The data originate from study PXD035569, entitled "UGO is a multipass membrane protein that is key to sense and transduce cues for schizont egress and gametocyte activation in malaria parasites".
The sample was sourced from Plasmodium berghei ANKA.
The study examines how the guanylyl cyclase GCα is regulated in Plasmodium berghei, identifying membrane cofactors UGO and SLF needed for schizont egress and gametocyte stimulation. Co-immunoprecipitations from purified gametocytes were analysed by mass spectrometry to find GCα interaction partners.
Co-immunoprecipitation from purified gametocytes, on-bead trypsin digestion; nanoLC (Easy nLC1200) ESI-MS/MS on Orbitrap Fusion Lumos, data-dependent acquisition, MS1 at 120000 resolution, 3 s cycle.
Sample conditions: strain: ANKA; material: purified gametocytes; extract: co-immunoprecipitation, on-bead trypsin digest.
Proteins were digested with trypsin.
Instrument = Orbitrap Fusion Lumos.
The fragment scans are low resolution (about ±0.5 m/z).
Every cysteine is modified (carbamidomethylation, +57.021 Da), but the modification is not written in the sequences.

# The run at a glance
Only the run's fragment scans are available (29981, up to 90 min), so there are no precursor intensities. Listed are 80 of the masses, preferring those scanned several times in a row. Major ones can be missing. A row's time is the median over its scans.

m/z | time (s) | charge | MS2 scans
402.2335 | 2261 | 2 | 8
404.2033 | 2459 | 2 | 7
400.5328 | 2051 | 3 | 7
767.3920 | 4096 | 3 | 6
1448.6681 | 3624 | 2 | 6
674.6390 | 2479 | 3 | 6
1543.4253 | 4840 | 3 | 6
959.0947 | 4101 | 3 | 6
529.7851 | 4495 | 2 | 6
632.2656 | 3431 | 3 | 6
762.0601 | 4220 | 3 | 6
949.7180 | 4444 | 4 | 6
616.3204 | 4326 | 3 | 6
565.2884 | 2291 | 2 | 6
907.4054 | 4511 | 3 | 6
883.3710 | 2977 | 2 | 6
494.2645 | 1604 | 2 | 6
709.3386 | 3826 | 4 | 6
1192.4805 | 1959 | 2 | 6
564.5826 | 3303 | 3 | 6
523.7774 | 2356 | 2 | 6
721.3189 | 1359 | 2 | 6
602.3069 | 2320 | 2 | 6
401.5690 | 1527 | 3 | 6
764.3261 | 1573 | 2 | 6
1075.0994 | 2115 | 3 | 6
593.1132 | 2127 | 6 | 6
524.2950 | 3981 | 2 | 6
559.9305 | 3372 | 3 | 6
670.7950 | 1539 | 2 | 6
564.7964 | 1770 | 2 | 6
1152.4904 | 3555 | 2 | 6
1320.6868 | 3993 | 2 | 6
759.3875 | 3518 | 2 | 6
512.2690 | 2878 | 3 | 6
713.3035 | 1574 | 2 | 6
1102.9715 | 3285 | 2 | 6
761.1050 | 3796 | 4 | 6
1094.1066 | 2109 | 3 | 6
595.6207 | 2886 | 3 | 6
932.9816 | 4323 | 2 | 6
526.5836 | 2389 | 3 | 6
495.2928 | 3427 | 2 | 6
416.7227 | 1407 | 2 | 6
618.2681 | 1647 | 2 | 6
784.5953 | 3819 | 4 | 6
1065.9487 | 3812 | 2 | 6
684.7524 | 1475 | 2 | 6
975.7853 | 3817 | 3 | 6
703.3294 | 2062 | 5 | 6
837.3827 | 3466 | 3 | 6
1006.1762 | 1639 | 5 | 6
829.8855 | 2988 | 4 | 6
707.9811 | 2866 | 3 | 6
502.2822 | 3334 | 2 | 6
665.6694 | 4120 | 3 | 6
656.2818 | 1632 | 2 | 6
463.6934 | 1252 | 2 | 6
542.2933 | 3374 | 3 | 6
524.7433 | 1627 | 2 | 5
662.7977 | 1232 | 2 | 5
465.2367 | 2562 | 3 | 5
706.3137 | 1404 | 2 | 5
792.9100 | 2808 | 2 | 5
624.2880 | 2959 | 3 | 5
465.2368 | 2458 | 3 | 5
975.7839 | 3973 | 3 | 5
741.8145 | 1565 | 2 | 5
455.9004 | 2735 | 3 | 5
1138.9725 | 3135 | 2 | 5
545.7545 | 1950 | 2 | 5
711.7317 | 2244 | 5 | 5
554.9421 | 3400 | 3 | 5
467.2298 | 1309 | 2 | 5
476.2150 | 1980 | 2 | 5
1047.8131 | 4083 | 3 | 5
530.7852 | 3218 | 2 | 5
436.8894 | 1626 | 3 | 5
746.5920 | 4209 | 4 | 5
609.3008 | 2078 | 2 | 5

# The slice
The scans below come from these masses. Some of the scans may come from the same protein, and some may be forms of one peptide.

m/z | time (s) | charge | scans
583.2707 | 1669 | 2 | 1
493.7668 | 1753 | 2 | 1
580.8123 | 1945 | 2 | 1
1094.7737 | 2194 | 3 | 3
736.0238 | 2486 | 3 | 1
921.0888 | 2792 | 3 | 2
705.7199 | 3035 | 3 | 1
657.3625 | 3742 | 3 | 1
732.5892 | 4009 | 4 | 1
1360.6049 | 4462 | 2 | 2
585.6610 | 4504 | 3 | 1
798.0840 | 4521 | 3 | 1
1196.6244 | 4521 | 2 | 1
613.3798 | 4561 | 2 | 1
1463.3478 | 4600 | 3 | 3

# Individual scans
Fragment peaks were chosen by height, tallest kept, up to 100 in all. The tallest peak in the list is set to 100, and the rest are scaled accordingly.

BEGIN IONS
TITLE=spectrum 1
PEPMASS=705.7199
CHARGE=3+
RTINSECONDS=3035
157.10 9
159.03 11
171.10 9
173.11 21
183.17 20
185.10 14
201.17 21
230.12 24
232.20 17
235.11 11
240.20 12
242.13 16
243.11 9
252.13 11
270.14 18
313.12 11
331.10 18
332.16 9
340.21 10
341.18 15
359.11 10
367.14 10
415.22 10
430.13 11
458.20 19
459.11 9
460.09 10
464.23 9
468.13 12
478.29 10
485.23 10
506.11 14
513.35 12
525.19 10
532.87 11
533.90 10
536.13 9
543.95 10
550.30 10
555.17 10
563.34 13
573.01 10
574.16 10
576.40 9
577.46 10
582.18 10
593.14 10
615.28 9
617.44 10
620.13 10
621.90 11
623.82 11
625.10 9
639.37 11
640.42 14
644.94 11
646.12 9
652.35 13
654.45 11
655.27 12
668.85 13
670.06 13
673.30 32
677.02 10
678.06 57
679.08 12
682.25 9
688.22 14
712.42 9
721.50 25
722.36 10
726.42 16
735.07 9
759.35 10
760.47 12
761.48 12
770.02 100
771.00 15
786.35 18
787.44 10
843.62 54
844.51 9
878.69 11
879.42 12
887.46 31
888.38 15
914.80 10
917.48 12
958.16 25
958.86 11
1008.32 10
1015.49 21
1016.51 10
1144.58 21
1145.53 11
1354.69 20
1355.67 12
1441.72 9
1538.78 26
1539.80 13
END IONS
Likeliest peptide: VTSAAFPSPIEKTISKPEGR
Conf.: 99%
Fragment ions: [(232.20, "y2"), (458.20, "y4"), (673.30, "y6"), (786.35, "y7"), (887.46, "y8"), (1015.49, "y9"), (1144.58, "y10"), (573.01, "y10(2+)"), (1354.69, "y12"), (678.06, "y12(2+)"), (1441.72, "y13"), (721.50, "y13(2+)"), (1538.78, "y14"), (770.02, "y14(2+)"), (843.62, "y15(2+)"), (879.42, "y16(2+)"), (958.16, "y18(2+)"), (201.17, "b2"), (359.11, "b4"), (430.13, "b5"), (615.28, "b12(2+)"), (157.10, "y1-H2O"), (655.27, "y6-H2O"), (270.14, "b3-H2O"), (341.18, "b4-H2O"), (173.11, "a2"), (331.10, "a4"), (787.44, "y7 M+1"), (888.38, "y8 M+1"), (1016.51, "y9 M+1"), (1145.53, "y10 M+1"), (1355.67, "y12 M+1"), (1539.80, "y14 M+1")]

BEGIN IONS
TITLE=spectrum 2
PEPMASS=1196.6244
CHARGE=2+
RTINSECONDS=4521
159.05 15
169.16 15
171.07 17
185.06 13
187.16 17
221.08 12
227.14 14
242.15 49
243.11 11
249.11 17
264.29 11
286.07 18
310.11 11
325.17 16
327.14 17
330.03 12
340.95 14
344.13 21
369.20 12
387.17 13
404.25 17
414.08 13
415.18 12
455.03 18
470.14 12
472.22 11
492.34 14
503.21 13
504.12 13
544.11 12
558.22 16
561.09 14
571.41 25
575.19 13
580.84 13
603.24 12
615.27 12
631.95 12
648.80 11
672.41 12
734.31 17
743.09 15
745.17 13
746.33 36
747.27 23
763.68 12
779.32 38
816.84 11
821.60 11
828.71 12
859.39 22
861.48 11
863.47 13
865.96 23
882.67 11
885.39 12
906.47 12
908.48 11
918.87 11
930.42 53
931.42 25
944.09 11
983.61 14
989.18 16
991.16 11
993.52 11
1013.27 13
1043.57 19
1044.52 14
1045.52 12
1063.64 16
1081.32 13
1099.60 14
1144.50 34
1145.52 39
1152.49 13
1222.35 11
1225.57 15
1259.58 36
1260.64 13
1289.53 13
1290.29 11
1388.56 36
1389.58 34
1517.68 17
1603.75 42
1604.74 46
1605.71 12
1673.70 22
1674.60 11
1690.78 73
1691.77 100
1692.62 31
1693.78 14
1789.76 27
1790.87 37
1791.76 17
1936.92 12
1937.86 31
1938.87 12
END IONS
Likeliest peptide: GLAITFVSSQEDTLALNEVQTR
Conf.: 99%
Fragment ions: [(404.25, "y3"), (503.21, "y4"), (746.33, "y6"), (859.39, "y7"), (930.42, "y8"), (1043.57, "y9"), (1144.50, "y10"), (1259.58, "y11"), (1388.56, "y12"), (1603.75, "y14"), (1690.78, "y15"), (1789.76, "y16"), (1936.92, "y17"), (171.07, "b2"), (242.15, "b3"), (603.24, "b6"), (387.17, "y3-NH3"), (615.27, "y5-NH3"), (1673.70, "y15-NH3"), (327.14, "a4"), (747.27, "y6 M+1"), (931.42, "y8 M+1"), (1044.52, "y9 M+1"), (1260.64, "y11 M+1"), (1389.58, "y12 M+1"), (1604.74, "y14 M+1"), (1674.60, "y15-NH3 M+1"), (1790.87, "y16 M+1")]

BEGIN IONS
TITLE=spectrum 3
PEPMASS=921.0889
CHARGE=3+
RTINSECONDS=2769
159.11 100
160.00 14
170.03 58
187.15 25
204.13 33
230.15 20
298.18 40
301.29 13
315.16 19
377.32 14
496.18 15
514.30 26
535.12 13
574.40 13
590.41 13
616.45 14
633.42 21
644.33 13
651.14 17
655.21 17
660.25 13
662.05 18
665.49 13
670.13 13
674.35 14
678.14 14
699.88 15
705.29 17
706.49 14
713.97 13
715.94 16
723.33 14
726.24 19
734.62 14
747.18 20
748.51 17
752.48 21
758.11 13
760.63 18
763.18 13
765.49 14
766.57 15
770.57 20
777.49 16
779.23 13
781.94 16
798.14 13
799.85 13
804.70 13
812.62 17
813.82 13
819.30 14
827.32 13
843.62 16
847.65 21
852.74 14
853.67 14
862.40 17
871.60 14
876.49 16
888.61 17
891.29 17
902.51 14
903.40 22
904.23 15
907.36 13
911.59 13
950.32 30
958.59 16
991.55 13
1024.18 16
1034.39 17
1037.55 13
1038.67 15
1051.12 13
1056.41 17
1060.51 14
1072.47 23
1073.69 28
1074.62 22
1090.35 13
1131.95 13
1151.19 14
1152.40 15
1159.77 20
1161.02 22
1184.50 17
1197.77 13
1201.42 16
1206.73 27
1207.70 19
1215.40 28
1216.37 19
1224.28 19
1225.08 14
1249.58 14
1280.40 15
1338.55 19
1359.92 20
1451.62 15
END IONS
Likeliest peptide: WQQGN(deam)TFTCSVLHEGLHNHHTEK
Conf.: 55%
Alternatives: WQQ(deam)GNTFTCSVLHEGLHNHHTEK (prob. 30%); something unlisted (prob. 15%)
Localization is not certain.
Fragment ions under the best match: [(377.32, "y3"), (514.30, "y4"), (651.14, "y5"), (765.49, "y6"), (902.51, "y7"), (1072.47, "y9"), (1201.42, "y10"), (1338.55, "y11"), (1451.62, "y12"), (726.24, "y12(2+)"), (819.30, "y14(2+)"), (950.32, "y16(2+)"), (1224.28, "y21(2+)"), (315.16, "b2"), (496.18, "y4-H2O"), (298.18, "b2-NH3"), (159.11, "W immonium")]

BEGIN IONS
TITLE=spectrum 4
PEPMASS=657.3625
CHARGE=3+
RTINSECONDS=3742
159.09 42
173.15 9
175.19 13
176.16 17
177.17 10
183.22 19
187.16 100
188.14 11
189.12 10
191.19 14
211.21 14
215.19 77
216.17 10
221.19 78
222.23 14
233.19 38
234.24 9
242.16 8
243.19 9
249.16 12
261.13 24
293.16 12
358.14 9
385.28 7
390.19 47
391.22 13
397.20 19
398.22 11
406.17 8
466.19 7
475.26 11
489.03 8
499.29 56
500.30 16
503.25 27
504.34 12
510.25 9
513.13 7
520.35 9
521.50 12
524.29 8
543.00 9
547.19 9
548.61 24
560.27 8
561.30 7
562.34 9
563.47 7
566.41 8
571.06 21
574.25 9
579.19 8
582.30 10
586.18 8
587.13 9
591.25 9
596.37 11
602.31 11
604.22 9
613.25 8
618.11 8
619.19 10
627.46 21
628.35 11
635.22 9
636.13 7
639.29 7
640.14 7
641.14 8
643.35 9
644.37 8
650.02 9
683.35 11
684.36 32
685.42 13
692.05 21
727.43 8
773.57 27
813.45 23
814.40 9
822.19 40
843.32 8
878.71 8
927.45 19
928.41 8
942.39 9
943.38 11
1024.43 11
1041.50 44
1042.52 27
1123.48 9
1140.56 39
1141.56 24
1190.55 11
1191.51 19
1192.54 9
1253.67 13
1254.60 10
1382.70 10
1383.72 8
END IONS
Likeliest peptide: TLLPYEIVNNEGKPNIR
Conf.: 99%
Fragment ions: [(175.19, "y1"), (499.29, "y4"), (684.36, "y6"), (813.45, "y7"), (927.45, "y8"), (1041.50, "y9"), (521.50, "y9(2+)"), (1140.56, "y10"), (571.06, "y10(2+)"), (1253.67, "y11"), (1382.70, "y12"), (692.05, "y12(2+)"), (773.57, "y13(2+)"), (822.19, "y14(2+)"), (878.71, "y15(2+)"), (586.18, "y15(3+)"), (215.19, "b2"), (579.19, "b10(2+)"), (385.28, "y3-NH3"), (727.43, "b13-H2O(2+)"), (187.16, "a2"), (560.27, "a5"), (627.46, "y5 or y11(2+)"), (500.30, "y4 M+1"), (685.42, "y6 M+1"), (814.40, "y7 M+1"), (928.41, "y8 M+1"), (1042.52, "y9 M+1"), (1141.56, "y10 M+1"), (1254.60, "y11 M+1"), (1383.72, "y12 M+1")]

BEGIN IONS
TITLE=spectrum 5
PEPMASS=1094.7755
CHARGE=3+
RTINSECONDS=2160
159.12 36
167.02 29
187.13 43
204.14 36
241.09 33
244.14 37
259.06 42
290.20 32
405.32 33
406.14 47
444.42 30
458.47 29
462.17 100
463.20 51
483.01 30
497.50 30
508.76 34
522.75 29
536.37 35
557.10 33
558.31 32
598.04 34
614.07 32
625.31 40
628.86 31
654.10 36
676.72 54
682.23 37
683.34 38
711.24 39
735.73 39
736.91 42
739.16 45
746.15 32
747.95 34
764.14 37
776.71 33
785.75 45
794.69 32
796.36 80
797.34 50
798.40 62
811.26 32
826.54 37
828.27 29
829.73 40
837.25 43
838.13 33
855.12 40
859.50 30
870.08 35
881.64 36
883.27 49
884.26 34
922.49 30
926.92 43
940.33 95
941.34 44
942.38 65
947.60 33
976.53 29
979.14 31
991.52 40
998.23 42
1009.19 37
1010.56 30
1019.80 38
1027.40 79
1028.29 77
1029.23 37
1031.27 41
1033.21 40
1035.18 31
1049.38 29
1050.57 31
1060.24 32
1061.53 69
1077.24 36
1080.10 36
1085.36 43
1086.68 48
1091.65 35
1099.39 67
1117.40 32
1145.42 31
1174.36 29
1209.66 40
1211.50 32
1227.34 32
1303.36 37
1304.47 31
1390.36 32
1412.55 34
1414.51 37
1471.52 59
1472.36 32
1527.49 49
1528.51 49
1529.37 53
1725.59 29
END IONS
Likeliest peptide: no peptide assigned

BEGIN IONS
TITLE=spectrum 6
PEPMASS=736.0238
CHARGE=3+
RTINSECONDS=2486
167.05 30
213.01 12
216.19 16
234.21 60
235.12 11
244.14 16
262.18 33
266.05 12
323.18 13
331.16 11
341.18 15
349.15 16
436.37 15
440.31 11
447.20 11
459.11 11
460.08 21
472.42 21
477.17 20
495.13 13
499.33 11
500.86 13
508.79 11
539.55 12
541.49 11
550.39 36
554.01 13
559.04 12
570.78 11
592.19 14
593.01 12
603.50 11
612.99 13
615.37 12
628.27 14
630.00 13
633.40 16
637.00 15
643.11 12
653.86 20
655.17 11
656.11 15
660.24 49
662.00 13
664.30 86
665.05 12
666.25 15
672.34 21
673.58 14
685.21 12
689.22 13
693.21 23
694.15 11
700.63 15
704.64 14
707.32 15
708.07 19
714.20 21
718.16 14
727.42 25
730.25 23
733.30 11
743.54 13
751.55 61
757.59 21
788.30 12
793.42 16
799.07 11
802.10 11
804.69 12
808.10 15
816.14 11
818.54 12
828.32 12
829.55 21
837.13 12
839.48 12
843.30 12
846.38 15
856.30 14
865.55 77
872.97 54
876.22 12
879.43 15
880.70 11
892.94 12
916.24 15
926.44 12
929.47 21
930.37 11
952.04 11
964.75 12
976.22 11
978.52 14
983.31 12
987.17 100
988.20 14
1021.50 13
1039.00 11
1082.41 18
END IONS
Likeliest peptide: IDGTERRDGVLDSVTDQDSK
Conf.: 99%
Fragment ions: [(234.21, "y2"), (349.15, "y3"), (477.17, "y4"), (592.19, "y5"), (693.21, "y6"), (879.43, "y8"), (660.24, "y18(3+)"), (672.34, "b6"), (828.32, "b7"), (500.86, "b9(2+)"), (550.39, "b10(2+)"), (664.30, "b12(2+)"), (708.07, "b13(2+)"), (757.59, "b14(2+)"), (808.10, "b15(2+)"), (865.55, "b16(2+)"), (929.47, "b17(2+)"), (987.17, "b18(2+)"), (472.42, "b8(2+) or b13(3+)"), (730.25, "parent-H2O(3+)"), (694.15, "y6 M+1")]

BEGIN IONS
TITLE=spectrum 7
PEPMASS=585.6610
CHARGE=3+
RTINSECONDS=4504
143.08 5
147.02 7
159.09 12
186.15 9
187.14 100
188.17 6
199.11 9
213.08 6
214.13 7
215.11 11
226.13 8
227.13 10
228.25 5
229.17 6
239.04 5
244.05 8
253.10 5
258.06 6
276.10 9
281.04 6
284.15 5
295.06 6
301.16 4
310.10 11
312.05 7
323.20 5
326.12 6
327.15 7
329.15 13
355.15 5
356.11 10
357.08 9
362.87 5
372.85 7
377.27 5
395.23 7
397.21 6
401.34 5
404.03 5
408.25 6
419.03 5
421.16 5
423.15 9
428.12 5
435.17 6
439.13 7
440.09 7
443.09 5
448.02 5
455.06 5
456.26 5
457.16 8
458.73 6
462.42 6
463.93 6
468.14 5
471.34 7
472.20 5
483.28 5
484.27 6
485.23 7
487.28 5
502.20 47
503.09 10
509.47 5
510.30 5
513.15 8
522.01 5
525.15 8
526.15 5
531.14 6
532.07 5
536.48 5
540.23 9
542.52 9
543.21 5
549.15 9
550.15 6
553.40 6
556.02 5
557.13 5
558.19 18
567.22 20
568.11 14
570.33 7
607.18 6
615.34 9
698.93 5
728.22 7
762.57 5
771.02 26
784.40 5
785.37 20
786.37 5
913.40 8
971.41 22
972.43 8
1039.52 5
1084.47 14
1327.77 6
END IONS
Likeliest peptide: TINVDKLWGLLPEEK
Conf.: 98%
Fragment ions: [(147.02, "y1"), (276.10, "y2"), (502.20, "y4"), (615.34, "y5"), (785.37, "y7"), (971.41, "y8"), (1084.47, "y9"), (542.52, "y9(2+)"), (1327.77, "y11"), (771.02, "y13(2+)"), (215.11, "b2"), (329.15, "b3"), (428.12, "b4"), (543.21, "b5"), (784.40, "b7"), (258.06, "y2-H2O"), (187.14, "a2"), (301.16, "a3"), (159.09, "W immonium"), (503.09, "y4 M+1"), (786.37, "y7 M+1"), (972.43, "y8 M+1")]

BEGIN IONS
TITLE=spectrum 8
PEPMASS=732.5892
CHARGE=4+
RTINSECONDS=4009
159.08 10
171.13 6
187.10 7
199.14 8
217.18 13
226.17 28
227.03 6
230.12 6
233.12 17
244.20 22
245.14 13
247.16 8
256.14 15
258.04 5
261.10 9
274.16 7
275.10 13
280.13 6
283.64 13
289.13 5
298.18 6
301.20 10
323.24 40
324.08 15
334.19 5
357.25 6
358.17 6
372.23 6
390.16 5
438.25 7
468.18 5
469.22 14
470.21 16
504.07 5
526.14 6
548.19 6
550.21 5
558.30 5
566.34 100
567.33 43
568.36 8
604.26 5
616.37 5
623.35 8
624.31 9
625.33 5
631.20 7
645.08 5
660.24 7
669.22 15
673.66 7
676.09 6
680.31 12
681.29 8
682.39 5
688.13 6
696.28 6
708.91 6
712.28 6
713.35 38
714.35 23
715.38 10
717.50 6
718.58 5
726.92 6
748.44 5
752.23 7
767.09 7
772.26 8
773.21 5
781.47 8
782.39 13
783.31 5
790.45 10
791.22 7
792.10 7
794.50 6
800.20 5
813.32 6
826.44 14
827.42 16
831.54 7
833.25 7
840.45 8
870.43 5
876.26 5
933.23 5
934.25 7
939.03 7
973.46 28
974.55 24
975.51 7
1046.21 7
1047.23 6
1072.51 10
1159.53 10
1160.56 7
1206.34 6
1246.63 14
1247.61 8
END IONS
Likeliest peptide: CGGDCKPCICTGSEVSSVFIFPPKPK
Conf.: 90%
Fragment ions: [(244.20, "y2"), (372.23, "y3"), (469.22, "y4"), (566.34, "y5"), (283.64, "y5(2+)"), (713.35, "y6"), (826.44, "y7"), (973.46, "y8"), (1072.51, "y9"), (1159.53, "y10"), (1246.63, "y11"), (781.47, "y14(2+)"), (275.10, "b3"), (390.16, "b4"), (550.21, "b5"), (567.33, "y5 M+1"), (714.35, "y6 M+1"), (1160.56, "y10 M+1"), (1247.61, "y11 M+1")]

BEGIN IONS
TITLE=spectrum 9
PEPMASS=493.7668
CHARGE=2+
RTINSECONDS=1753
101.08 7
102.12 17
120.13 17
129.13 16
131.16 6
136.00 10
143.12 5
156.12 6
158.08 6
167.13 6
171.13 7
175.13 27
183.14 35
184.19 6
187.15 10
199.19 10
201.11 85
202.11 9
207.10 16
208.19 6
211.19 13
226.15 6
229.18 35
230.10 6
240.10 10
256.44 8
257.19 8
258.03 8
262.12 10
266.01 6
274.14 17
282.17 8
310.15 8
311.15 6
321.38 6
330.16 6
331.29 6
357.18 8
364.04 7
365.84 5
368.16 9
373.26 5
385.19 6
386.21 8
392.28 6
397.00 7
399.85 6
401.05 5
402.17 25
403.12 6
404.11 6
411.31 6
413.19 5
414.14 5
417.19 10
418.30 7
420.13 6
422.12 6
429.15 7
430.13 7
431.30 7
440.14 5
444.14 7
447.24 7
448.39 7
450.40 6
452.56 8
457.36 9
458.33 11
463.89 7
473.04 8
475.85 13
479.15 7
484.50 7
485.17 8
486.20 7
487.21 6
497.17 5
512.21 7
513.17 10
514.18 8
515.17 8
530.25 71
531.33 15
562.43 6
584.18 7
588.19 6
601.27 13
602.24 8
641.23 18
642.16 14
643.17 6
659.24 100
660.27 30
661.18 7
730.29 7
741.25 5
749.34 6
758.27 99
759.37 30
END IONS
Likeliest peptide: EVVEQQVR
Conf.: 99%
Fragment ions: [(175.13, "y1"), (274.14, "y2"), (402.17, "y3"), (530.25, "y4"), (659.24, "y5"), (758.27, "y6"), (229.18, "b2"), (457.36, "b4"), (158.08, "y1-NH3"), (385.19, "y3-NH3"), (211.19, "b2-H2O"), (310.15, "b3-H2O"), (102.12, "a1"), (201.11, "a2"), (403.12, "y3 M+1"), (531.33, "y4 M+1"), (660.27, "y5 M+1"), (759.37, "y6 M+1")]

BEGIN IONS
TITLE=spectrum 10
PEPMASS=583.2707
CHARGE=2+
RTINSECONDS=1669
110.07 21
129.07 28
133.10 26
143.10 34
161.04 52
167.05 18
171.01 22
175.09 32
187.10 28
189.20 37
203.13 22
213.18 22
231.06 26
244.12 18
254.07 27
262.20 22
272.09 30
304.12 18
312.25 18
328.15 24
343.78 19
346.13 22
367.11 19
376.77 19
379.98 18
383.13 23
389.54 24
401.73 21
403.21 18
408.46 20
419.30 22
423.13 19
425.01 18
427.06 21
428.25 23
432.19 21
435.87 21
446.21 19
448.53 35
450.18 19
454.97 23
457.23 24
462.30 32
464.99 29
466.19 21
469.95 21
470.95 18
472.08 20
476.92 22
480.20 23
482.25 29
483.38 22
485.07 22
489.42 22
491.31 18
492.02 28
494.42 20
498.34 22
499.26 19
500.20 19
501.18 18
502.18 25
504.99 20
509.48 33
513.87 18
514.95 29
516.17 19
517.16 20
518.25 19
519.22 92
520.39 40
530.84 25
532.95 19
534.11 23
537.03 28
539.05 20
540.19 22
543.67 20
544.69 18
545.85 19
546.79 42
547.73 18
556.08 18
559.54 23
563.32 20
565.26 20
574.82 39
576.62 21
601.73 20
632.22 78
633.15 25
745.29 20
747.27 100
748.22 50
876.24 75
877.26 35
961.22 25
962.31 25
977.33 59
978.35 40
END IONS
Likeliest peptide: TSTEDISQER
Conf.: 99%
Fragment ions: [(175.09, "y1"), (304.12, "y2"), (432.19, "y3"), (519.22, "y4"), (632.22, "y5"), (747.27, "y6"), (876.24, "y7"), (977.33, "y8"), (189.20, "b2"), (534.11, "b5"), (502.18, "y4-NH3"), (171.01, "b2-H2O"), (272.09, "b3-H2O"), (161.04, "a2"), (520.39, "y4 M+1"), (633.15, "y5 M+1"), (748.22, "y6 M+1"), (877.26, "y7 M+1"), (978.35, "y8 M+1")]

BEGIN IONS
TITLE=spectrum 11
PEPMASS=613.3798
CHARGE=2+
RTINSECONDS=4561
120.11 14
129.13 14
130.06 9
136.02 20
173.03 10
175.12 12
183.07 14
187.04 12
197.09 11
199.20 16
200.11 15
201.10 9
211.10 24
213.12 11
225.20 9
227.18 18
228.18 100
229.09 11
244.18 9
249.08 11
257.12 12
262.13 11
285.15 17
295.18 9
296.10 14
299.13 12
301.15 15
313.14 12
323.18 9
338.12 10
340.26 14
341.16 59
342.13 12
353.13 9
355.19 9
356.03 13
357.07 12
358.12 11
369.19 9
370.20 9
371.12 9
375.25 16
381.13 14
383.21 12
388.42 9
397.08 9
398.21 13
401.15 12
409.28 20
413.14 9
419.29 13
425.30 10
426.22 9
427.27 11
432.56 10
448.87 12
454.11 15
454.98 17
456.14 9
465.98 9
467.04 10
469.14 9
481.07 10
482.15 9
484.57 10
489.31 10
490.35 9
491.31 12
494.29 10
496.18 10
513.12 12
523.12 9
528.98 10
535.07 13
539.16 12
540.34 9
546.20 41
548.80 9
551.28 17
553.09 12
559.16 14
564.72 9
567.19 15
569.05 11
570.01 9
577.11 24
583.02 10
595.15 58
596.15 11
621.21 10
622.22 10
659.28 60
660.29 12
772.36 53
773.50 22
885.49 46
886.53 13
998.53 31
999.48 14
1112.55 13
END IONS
Likeliest peptide: INLLIIGNIDK
Conf.: 99%
Fragment ions: [(262.13, "y2"), (375.25, "y3"), (489.31, "y4"), (546.20, "y5"), (659.28, "y6"), (772.36, "y7"), (885.49, "y8"), (998.53, "y9"), (1112.55, "y10"), (228.18, "b2"), (341.16, "b3"), (211.10, "b2-NH3"), (323.18, "b3-H2O"), (313.14, "a3"), (660.29, "y6 M+1"), (773.50, "y7 M+1"), (886.53, "y8 M+1"), (999.48, "y9 M+1")]

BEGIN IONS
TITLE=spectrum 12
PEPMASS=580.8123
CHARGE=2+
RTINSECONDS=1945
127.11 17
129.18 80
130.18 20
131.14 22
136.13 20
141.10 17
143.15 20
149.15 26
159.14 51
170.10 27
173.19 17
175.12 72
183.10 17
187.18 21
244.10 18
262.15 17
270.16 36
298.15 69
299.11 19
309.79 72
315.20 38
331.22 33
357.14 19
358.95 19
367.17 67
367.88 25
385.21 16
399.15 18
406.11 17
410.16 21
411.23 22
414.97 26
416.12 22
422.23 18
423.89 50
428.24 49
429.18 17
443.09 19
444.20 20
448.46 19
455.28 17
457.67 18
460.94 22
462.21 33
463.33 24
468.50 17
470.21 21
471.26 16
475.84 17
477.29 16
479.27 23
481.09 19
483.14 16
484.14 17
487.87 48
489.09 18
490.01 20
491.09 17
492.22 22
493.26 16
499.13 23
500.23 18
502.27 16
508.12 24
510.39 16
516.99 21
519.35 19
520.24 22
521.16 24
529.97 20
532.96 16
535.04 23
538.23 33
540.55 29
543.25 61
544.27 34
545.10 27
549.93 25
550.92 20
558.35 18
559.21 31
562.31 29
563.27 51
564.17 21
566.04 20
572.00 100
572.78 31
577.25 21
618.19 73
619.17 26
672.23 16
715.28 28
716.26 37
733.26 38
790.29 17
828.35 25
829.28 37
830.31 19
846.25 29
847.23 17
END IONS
Likeliest peptide: WKIDGTERR
Conf.: 98%
Fragment ions: [(175.12, "y1"), (331.22, "y2"), (618.19, "y5"), (309.79, "y5(2+)"), (733.26, "y6"), (367.17, "y6(2+)"), (423.89, "y7(2+)"), (487.87, "y8(2+)"), (315.20, "b2"), (428.24, "b3"), (543.25, "b4"), (715.28, "y6-H2O"), (298.15, "b2-NH3"), (410.16, "b3-H2O"), (411.23, "b3-NH3"), (572.00, "parent-H2O(2+)"), (429.18, "b3 M+1"), (619.17, "y5 M+1")]

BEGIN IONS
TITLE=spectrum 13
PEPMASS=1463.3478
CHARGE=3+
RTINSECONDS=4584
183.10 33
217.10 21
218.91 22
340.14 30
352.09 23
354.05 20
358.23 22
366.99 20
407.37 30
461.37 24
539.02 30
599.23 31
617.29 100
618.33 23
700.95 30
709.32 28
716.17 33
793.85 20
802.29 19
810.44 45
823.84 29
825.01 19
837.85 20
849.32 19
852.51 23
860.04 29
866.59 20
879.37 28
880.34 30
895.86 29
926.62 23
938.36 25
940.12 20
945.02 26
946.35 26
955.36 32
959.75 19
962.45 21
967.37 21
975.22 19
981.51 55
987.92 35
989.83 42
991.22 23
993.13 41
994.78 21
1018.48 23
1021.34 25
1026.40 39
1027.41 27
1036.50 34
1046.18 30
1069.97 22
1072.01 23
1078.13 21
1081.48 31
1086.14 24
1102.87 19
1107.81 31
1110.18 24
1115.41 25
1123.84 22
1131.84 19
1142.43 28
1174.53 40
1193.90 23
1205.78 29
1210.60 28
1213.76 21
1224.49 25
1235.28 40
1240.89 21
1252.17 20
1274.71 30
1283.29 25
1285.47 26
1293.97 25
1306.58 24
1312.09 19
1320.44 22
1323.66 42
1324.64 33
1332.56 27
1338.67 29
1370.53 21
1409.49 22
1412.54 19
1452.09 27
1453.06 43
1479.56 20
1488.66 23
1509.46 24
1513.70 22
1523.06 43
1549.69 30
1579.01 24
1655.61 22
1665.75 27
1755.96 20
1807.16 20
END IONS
Likeliest peptide: no peptide assigned

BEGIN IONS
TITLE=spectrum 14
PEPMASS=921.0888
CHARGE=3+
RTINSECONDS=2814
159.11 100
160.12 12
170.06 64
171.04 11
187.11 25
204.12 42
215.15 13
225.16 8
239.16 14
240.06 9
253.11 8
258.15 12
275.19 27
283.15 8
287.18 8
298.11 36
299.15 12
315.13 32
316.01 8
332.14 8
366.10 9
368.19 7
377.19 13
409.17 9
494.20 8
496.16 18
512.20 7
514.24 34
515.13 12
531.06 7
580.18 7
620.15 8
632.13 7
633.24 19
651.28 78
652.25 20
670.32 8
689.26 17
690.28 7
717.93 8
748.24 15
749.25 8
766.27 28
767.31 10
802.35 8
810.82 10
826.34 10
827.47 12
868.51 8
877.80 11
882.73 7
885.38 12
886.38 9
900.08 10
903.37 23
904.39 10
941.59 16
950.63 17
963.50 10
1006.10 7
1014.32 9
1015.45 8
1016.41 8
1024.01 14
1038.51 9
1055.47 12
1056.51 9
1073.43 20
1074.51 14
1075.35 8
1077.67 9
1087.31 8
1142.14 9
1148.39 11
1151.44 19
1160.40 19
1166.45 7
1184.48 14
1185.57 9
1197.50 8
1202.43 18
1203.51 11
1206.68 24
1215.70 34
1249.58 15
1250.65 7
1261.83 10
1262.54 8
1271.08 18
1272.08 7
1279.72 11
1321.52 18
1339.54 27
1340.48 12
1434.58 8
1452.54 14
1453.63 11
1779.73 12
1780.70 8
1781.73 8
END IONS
Likeliest peptide: WQQGNTFTCSVLHEGLHN(deam)HHTEK
Conf.: 98%
Fragment ions: [(377.19, "y3"), (514.24, "y4"), (651.28, "y5"), (766.27, "y6"), (903.37, "y7"), (1073.43, "y9"), (1202.43, "y10"), (1339.54, "y11"), (670.32, "y11(2+)"), (1452.54, "y12"), (900.08, "y15(2+)"), (950.63, "y16(2+)"), (1024.01, "y17(2+)"), (1160.40, "y20(2+)"), (315.13, "b2"), (963.50, "b8"), (496.16, "y4-H2O"), (633.24, "y5-H2O"), (748.24, "y6-H2O"), (885.38, "y7-H2O"), (1055.47, "y9-H2O"), (1321.52, "y11-H2O"), (1434.58, "y12-H2O"), (717.93, "y12-H2O(2+)"), (298.11, "b2-NH3"), (287.18, "a2"), (159.11, "W immonium"), (515.13, "y4 M+1"), (652.25, "y5 M+1"), (767.31, "y6 M+1"), (904.39, "y7 M+1"), (1056.51, "y9-H2O M+1"), (1203.51, "y10 M+1"), (1340.48, "y11 M+1"), (1453.63, "y12 M+1")]

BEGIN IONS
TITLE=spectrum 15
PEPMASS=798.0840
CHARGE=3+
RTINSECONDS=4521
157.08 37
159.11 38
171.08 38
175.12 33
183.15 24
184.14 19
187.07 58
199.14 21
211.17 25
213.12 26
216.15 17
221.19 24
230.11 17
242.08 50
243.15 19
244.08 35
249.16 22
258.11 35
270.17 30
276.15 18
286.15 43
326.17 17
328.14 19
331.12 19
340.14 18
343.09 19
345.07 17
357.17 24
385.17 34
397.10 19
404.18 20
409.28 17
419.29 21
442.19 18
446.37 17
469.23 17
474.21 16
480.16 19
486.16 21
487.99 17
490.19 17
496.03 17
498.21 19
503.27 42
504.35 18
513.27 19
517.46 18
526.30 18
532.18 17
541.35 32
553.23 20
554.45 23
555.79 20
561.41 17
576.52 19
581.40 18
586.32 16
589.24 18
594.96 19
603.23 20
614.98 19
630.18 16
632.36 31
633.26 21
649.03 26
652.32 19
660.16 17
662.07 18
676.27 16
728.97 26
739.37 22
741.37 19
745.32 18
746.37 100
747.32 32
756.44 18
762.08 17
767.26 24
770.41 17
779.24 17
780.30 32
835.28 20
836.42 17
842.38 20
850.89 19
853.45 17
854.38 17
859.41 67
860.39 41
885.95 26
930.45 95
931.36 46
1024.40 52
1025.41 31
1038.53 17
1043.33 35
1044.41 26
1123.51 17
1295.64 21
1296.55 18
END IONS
Same neutral mass as scan 2, at another charge and at about the same time. Recurring here: that scan's b2, b3, b6, y3, y4, y6, y7 and y8.
Likeliest peptide: GLAITFVSSQEDTLALNEVQTR
Conf.: 99%
Fragment ions: [(175.12, "y1"), (276.15, "y2"), (404.18, "y3"), (503.27, "y4"), (632.36, "y5"), (746.37, "y6"), (859.41, "y7"), (930.45, "y8"), (171.08, "b2"), (242.08, "b3"), (603.23, "b6"), (767.26, "b15(2+)"), (157.08, "y1-H2O"), (842.38, "y7-NH3"), (504.35, "y4 M+1"), (747.32, "y6 M+1"), (860.39, "y7 M+1"), (931.36, "y8 M+1")]

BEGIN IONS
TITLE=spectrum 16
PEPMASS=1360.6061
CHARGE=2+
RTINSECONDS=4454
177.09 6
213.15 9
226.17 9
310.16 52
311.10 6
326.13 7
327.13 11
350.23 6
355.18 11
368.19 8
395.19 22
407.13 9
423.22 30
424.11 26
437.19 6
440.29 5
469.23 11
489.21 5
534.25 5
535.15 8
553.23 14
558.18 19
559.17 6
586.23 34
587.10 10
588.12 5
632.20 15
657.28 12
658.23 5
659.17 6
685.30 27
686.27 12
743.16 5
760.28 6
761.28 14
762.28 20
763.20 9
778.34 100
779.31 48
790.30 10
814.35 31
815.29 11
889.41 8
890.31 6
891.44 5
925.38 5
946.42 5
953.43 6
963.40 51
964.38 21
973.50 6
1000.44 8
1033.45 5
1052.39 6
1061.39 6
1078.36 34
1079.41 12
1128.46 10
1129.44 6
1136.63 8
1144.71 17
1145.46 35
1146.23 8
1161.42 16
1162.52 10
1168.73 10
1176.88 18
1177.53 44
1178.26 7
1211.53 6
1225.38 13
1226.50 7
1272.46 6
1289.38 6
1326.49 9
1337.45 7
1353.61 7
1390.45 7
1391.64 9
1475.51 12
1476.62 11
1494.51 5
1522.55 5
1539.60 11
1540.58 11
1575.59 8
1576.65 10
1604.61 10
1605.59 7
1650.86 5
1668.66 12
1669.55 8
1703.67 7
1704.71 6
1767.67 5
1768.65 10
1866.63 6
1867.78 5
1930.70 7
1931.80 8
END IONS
Likeliest peptide: GFYPPDIYVEWQM(ox)N(deam)GQPQENYK
Conf.: 75%
Alternatives: GFYPPDIYVEWQM(ox)NGQPQ(deam)ENYK (prob. 15%); GFYPPDIYVEWQM(ox)NGQ(deam)PQENYK (prob. 5%)
Localization is not certain.
Fragment ions under the best match: [(310.16, "y2"), (553.23, "y4"), (778.34, "y6"), (963.40, "y8"), (1078.36, "y9"), (1225.38, "y10"), (1353.61, "y11"), (1539.60, "y12"), (1668.66, "y13"), (1767.67, "y14"), (1930.70, "y15"), (1128.46, "y18(2+)"), (1176.88, "y19(2+)"), (368.19, "b3"), (790.30, "b7"), (953.43, "b8"), (1052.39, "b9"), (407.13, "y3-NH3"), (535.15, "y4-H2O"), (760.28, "y6-H2O"), (889.41, "y7-NH3"), (946.42, "y8-NH3"), (1061.39, "y9-NH3"), (1522.55, "y12-NH3"), (350.23, "b3-H2O"), (659.17, "b6-H2O"), (177.09, "a2"), (437.19, "a4"), (534.25, "a5"), (762.28, "a7"), (925.38, "a8"), (761.28, "y6-NH3 or y12-H2O(2+)"), (779.31, "y6 M+1"), (890.31, "y7-NH3 M+1"), (964.38, "y8 M+1"), (1079.41, "y9 M+1"), (1226.50, "y10 M+1"), (1540.58, "y12 M+1"), (1669.55, "y13 M+1"), (1931.80, "y15 M+1")]

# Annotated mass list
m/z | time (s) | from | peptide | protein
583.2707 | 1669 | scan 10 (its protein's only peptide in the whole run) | TSTEDISQER | DNA/RNA-binding protein Alba 3, putative (A0A509AMU6) (rests on one peptide)
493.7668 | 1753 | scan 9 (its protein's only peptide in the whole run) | EVVEQQVR | Uncharacterized protein (A0A509ARI0) (rests on one peptide)
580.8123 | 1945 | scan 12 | WKIDGTERR | -
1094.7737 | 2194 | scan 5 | no label | -
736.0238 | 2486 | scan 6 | IDGTERRDGVLDSVTDQDSK | -
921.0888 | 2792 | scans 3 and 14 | WQQGNTFTCSVLHEGLHN(deam)HHTEK | -
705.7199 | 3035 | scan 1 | VTSAAFPSPIEKTISKPEGR | -
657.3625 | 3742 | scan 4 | TLLPYEIVNNEGKPNIR | BIP
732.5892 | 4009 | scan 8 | CGGDCKPCICTGSEVSSVFIFPPKPK | -
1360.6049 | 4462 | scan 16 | GFYPPDIYVEWQM(ox)N(deam)GQPQENYK (site uncertain) | -
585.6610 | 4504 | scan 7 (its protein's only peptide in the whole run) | TINVDKLWGLLPEEK | Ribosomal protein L27a, putative (A0A509ANZ6) (rests on one peptide)
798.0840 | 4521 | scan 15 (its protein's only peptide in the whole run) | GLAITFVSSQEDTLALNEVQTR | RNA helicase (A0A509AEV0) (rests on one peptide)
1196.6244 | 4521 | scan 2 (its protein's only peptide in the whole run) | GLAITFVSSQEDTLALNEVQTR | RNA helicase (A0A509AEV0) (rests on one peptide)
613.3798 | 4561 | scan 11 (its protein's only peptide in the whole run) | INLLIIGNIDK | Amino acid transporter, putative (A0A509AKP9) (rests on one peptide)
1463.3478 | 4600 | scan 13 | no label | -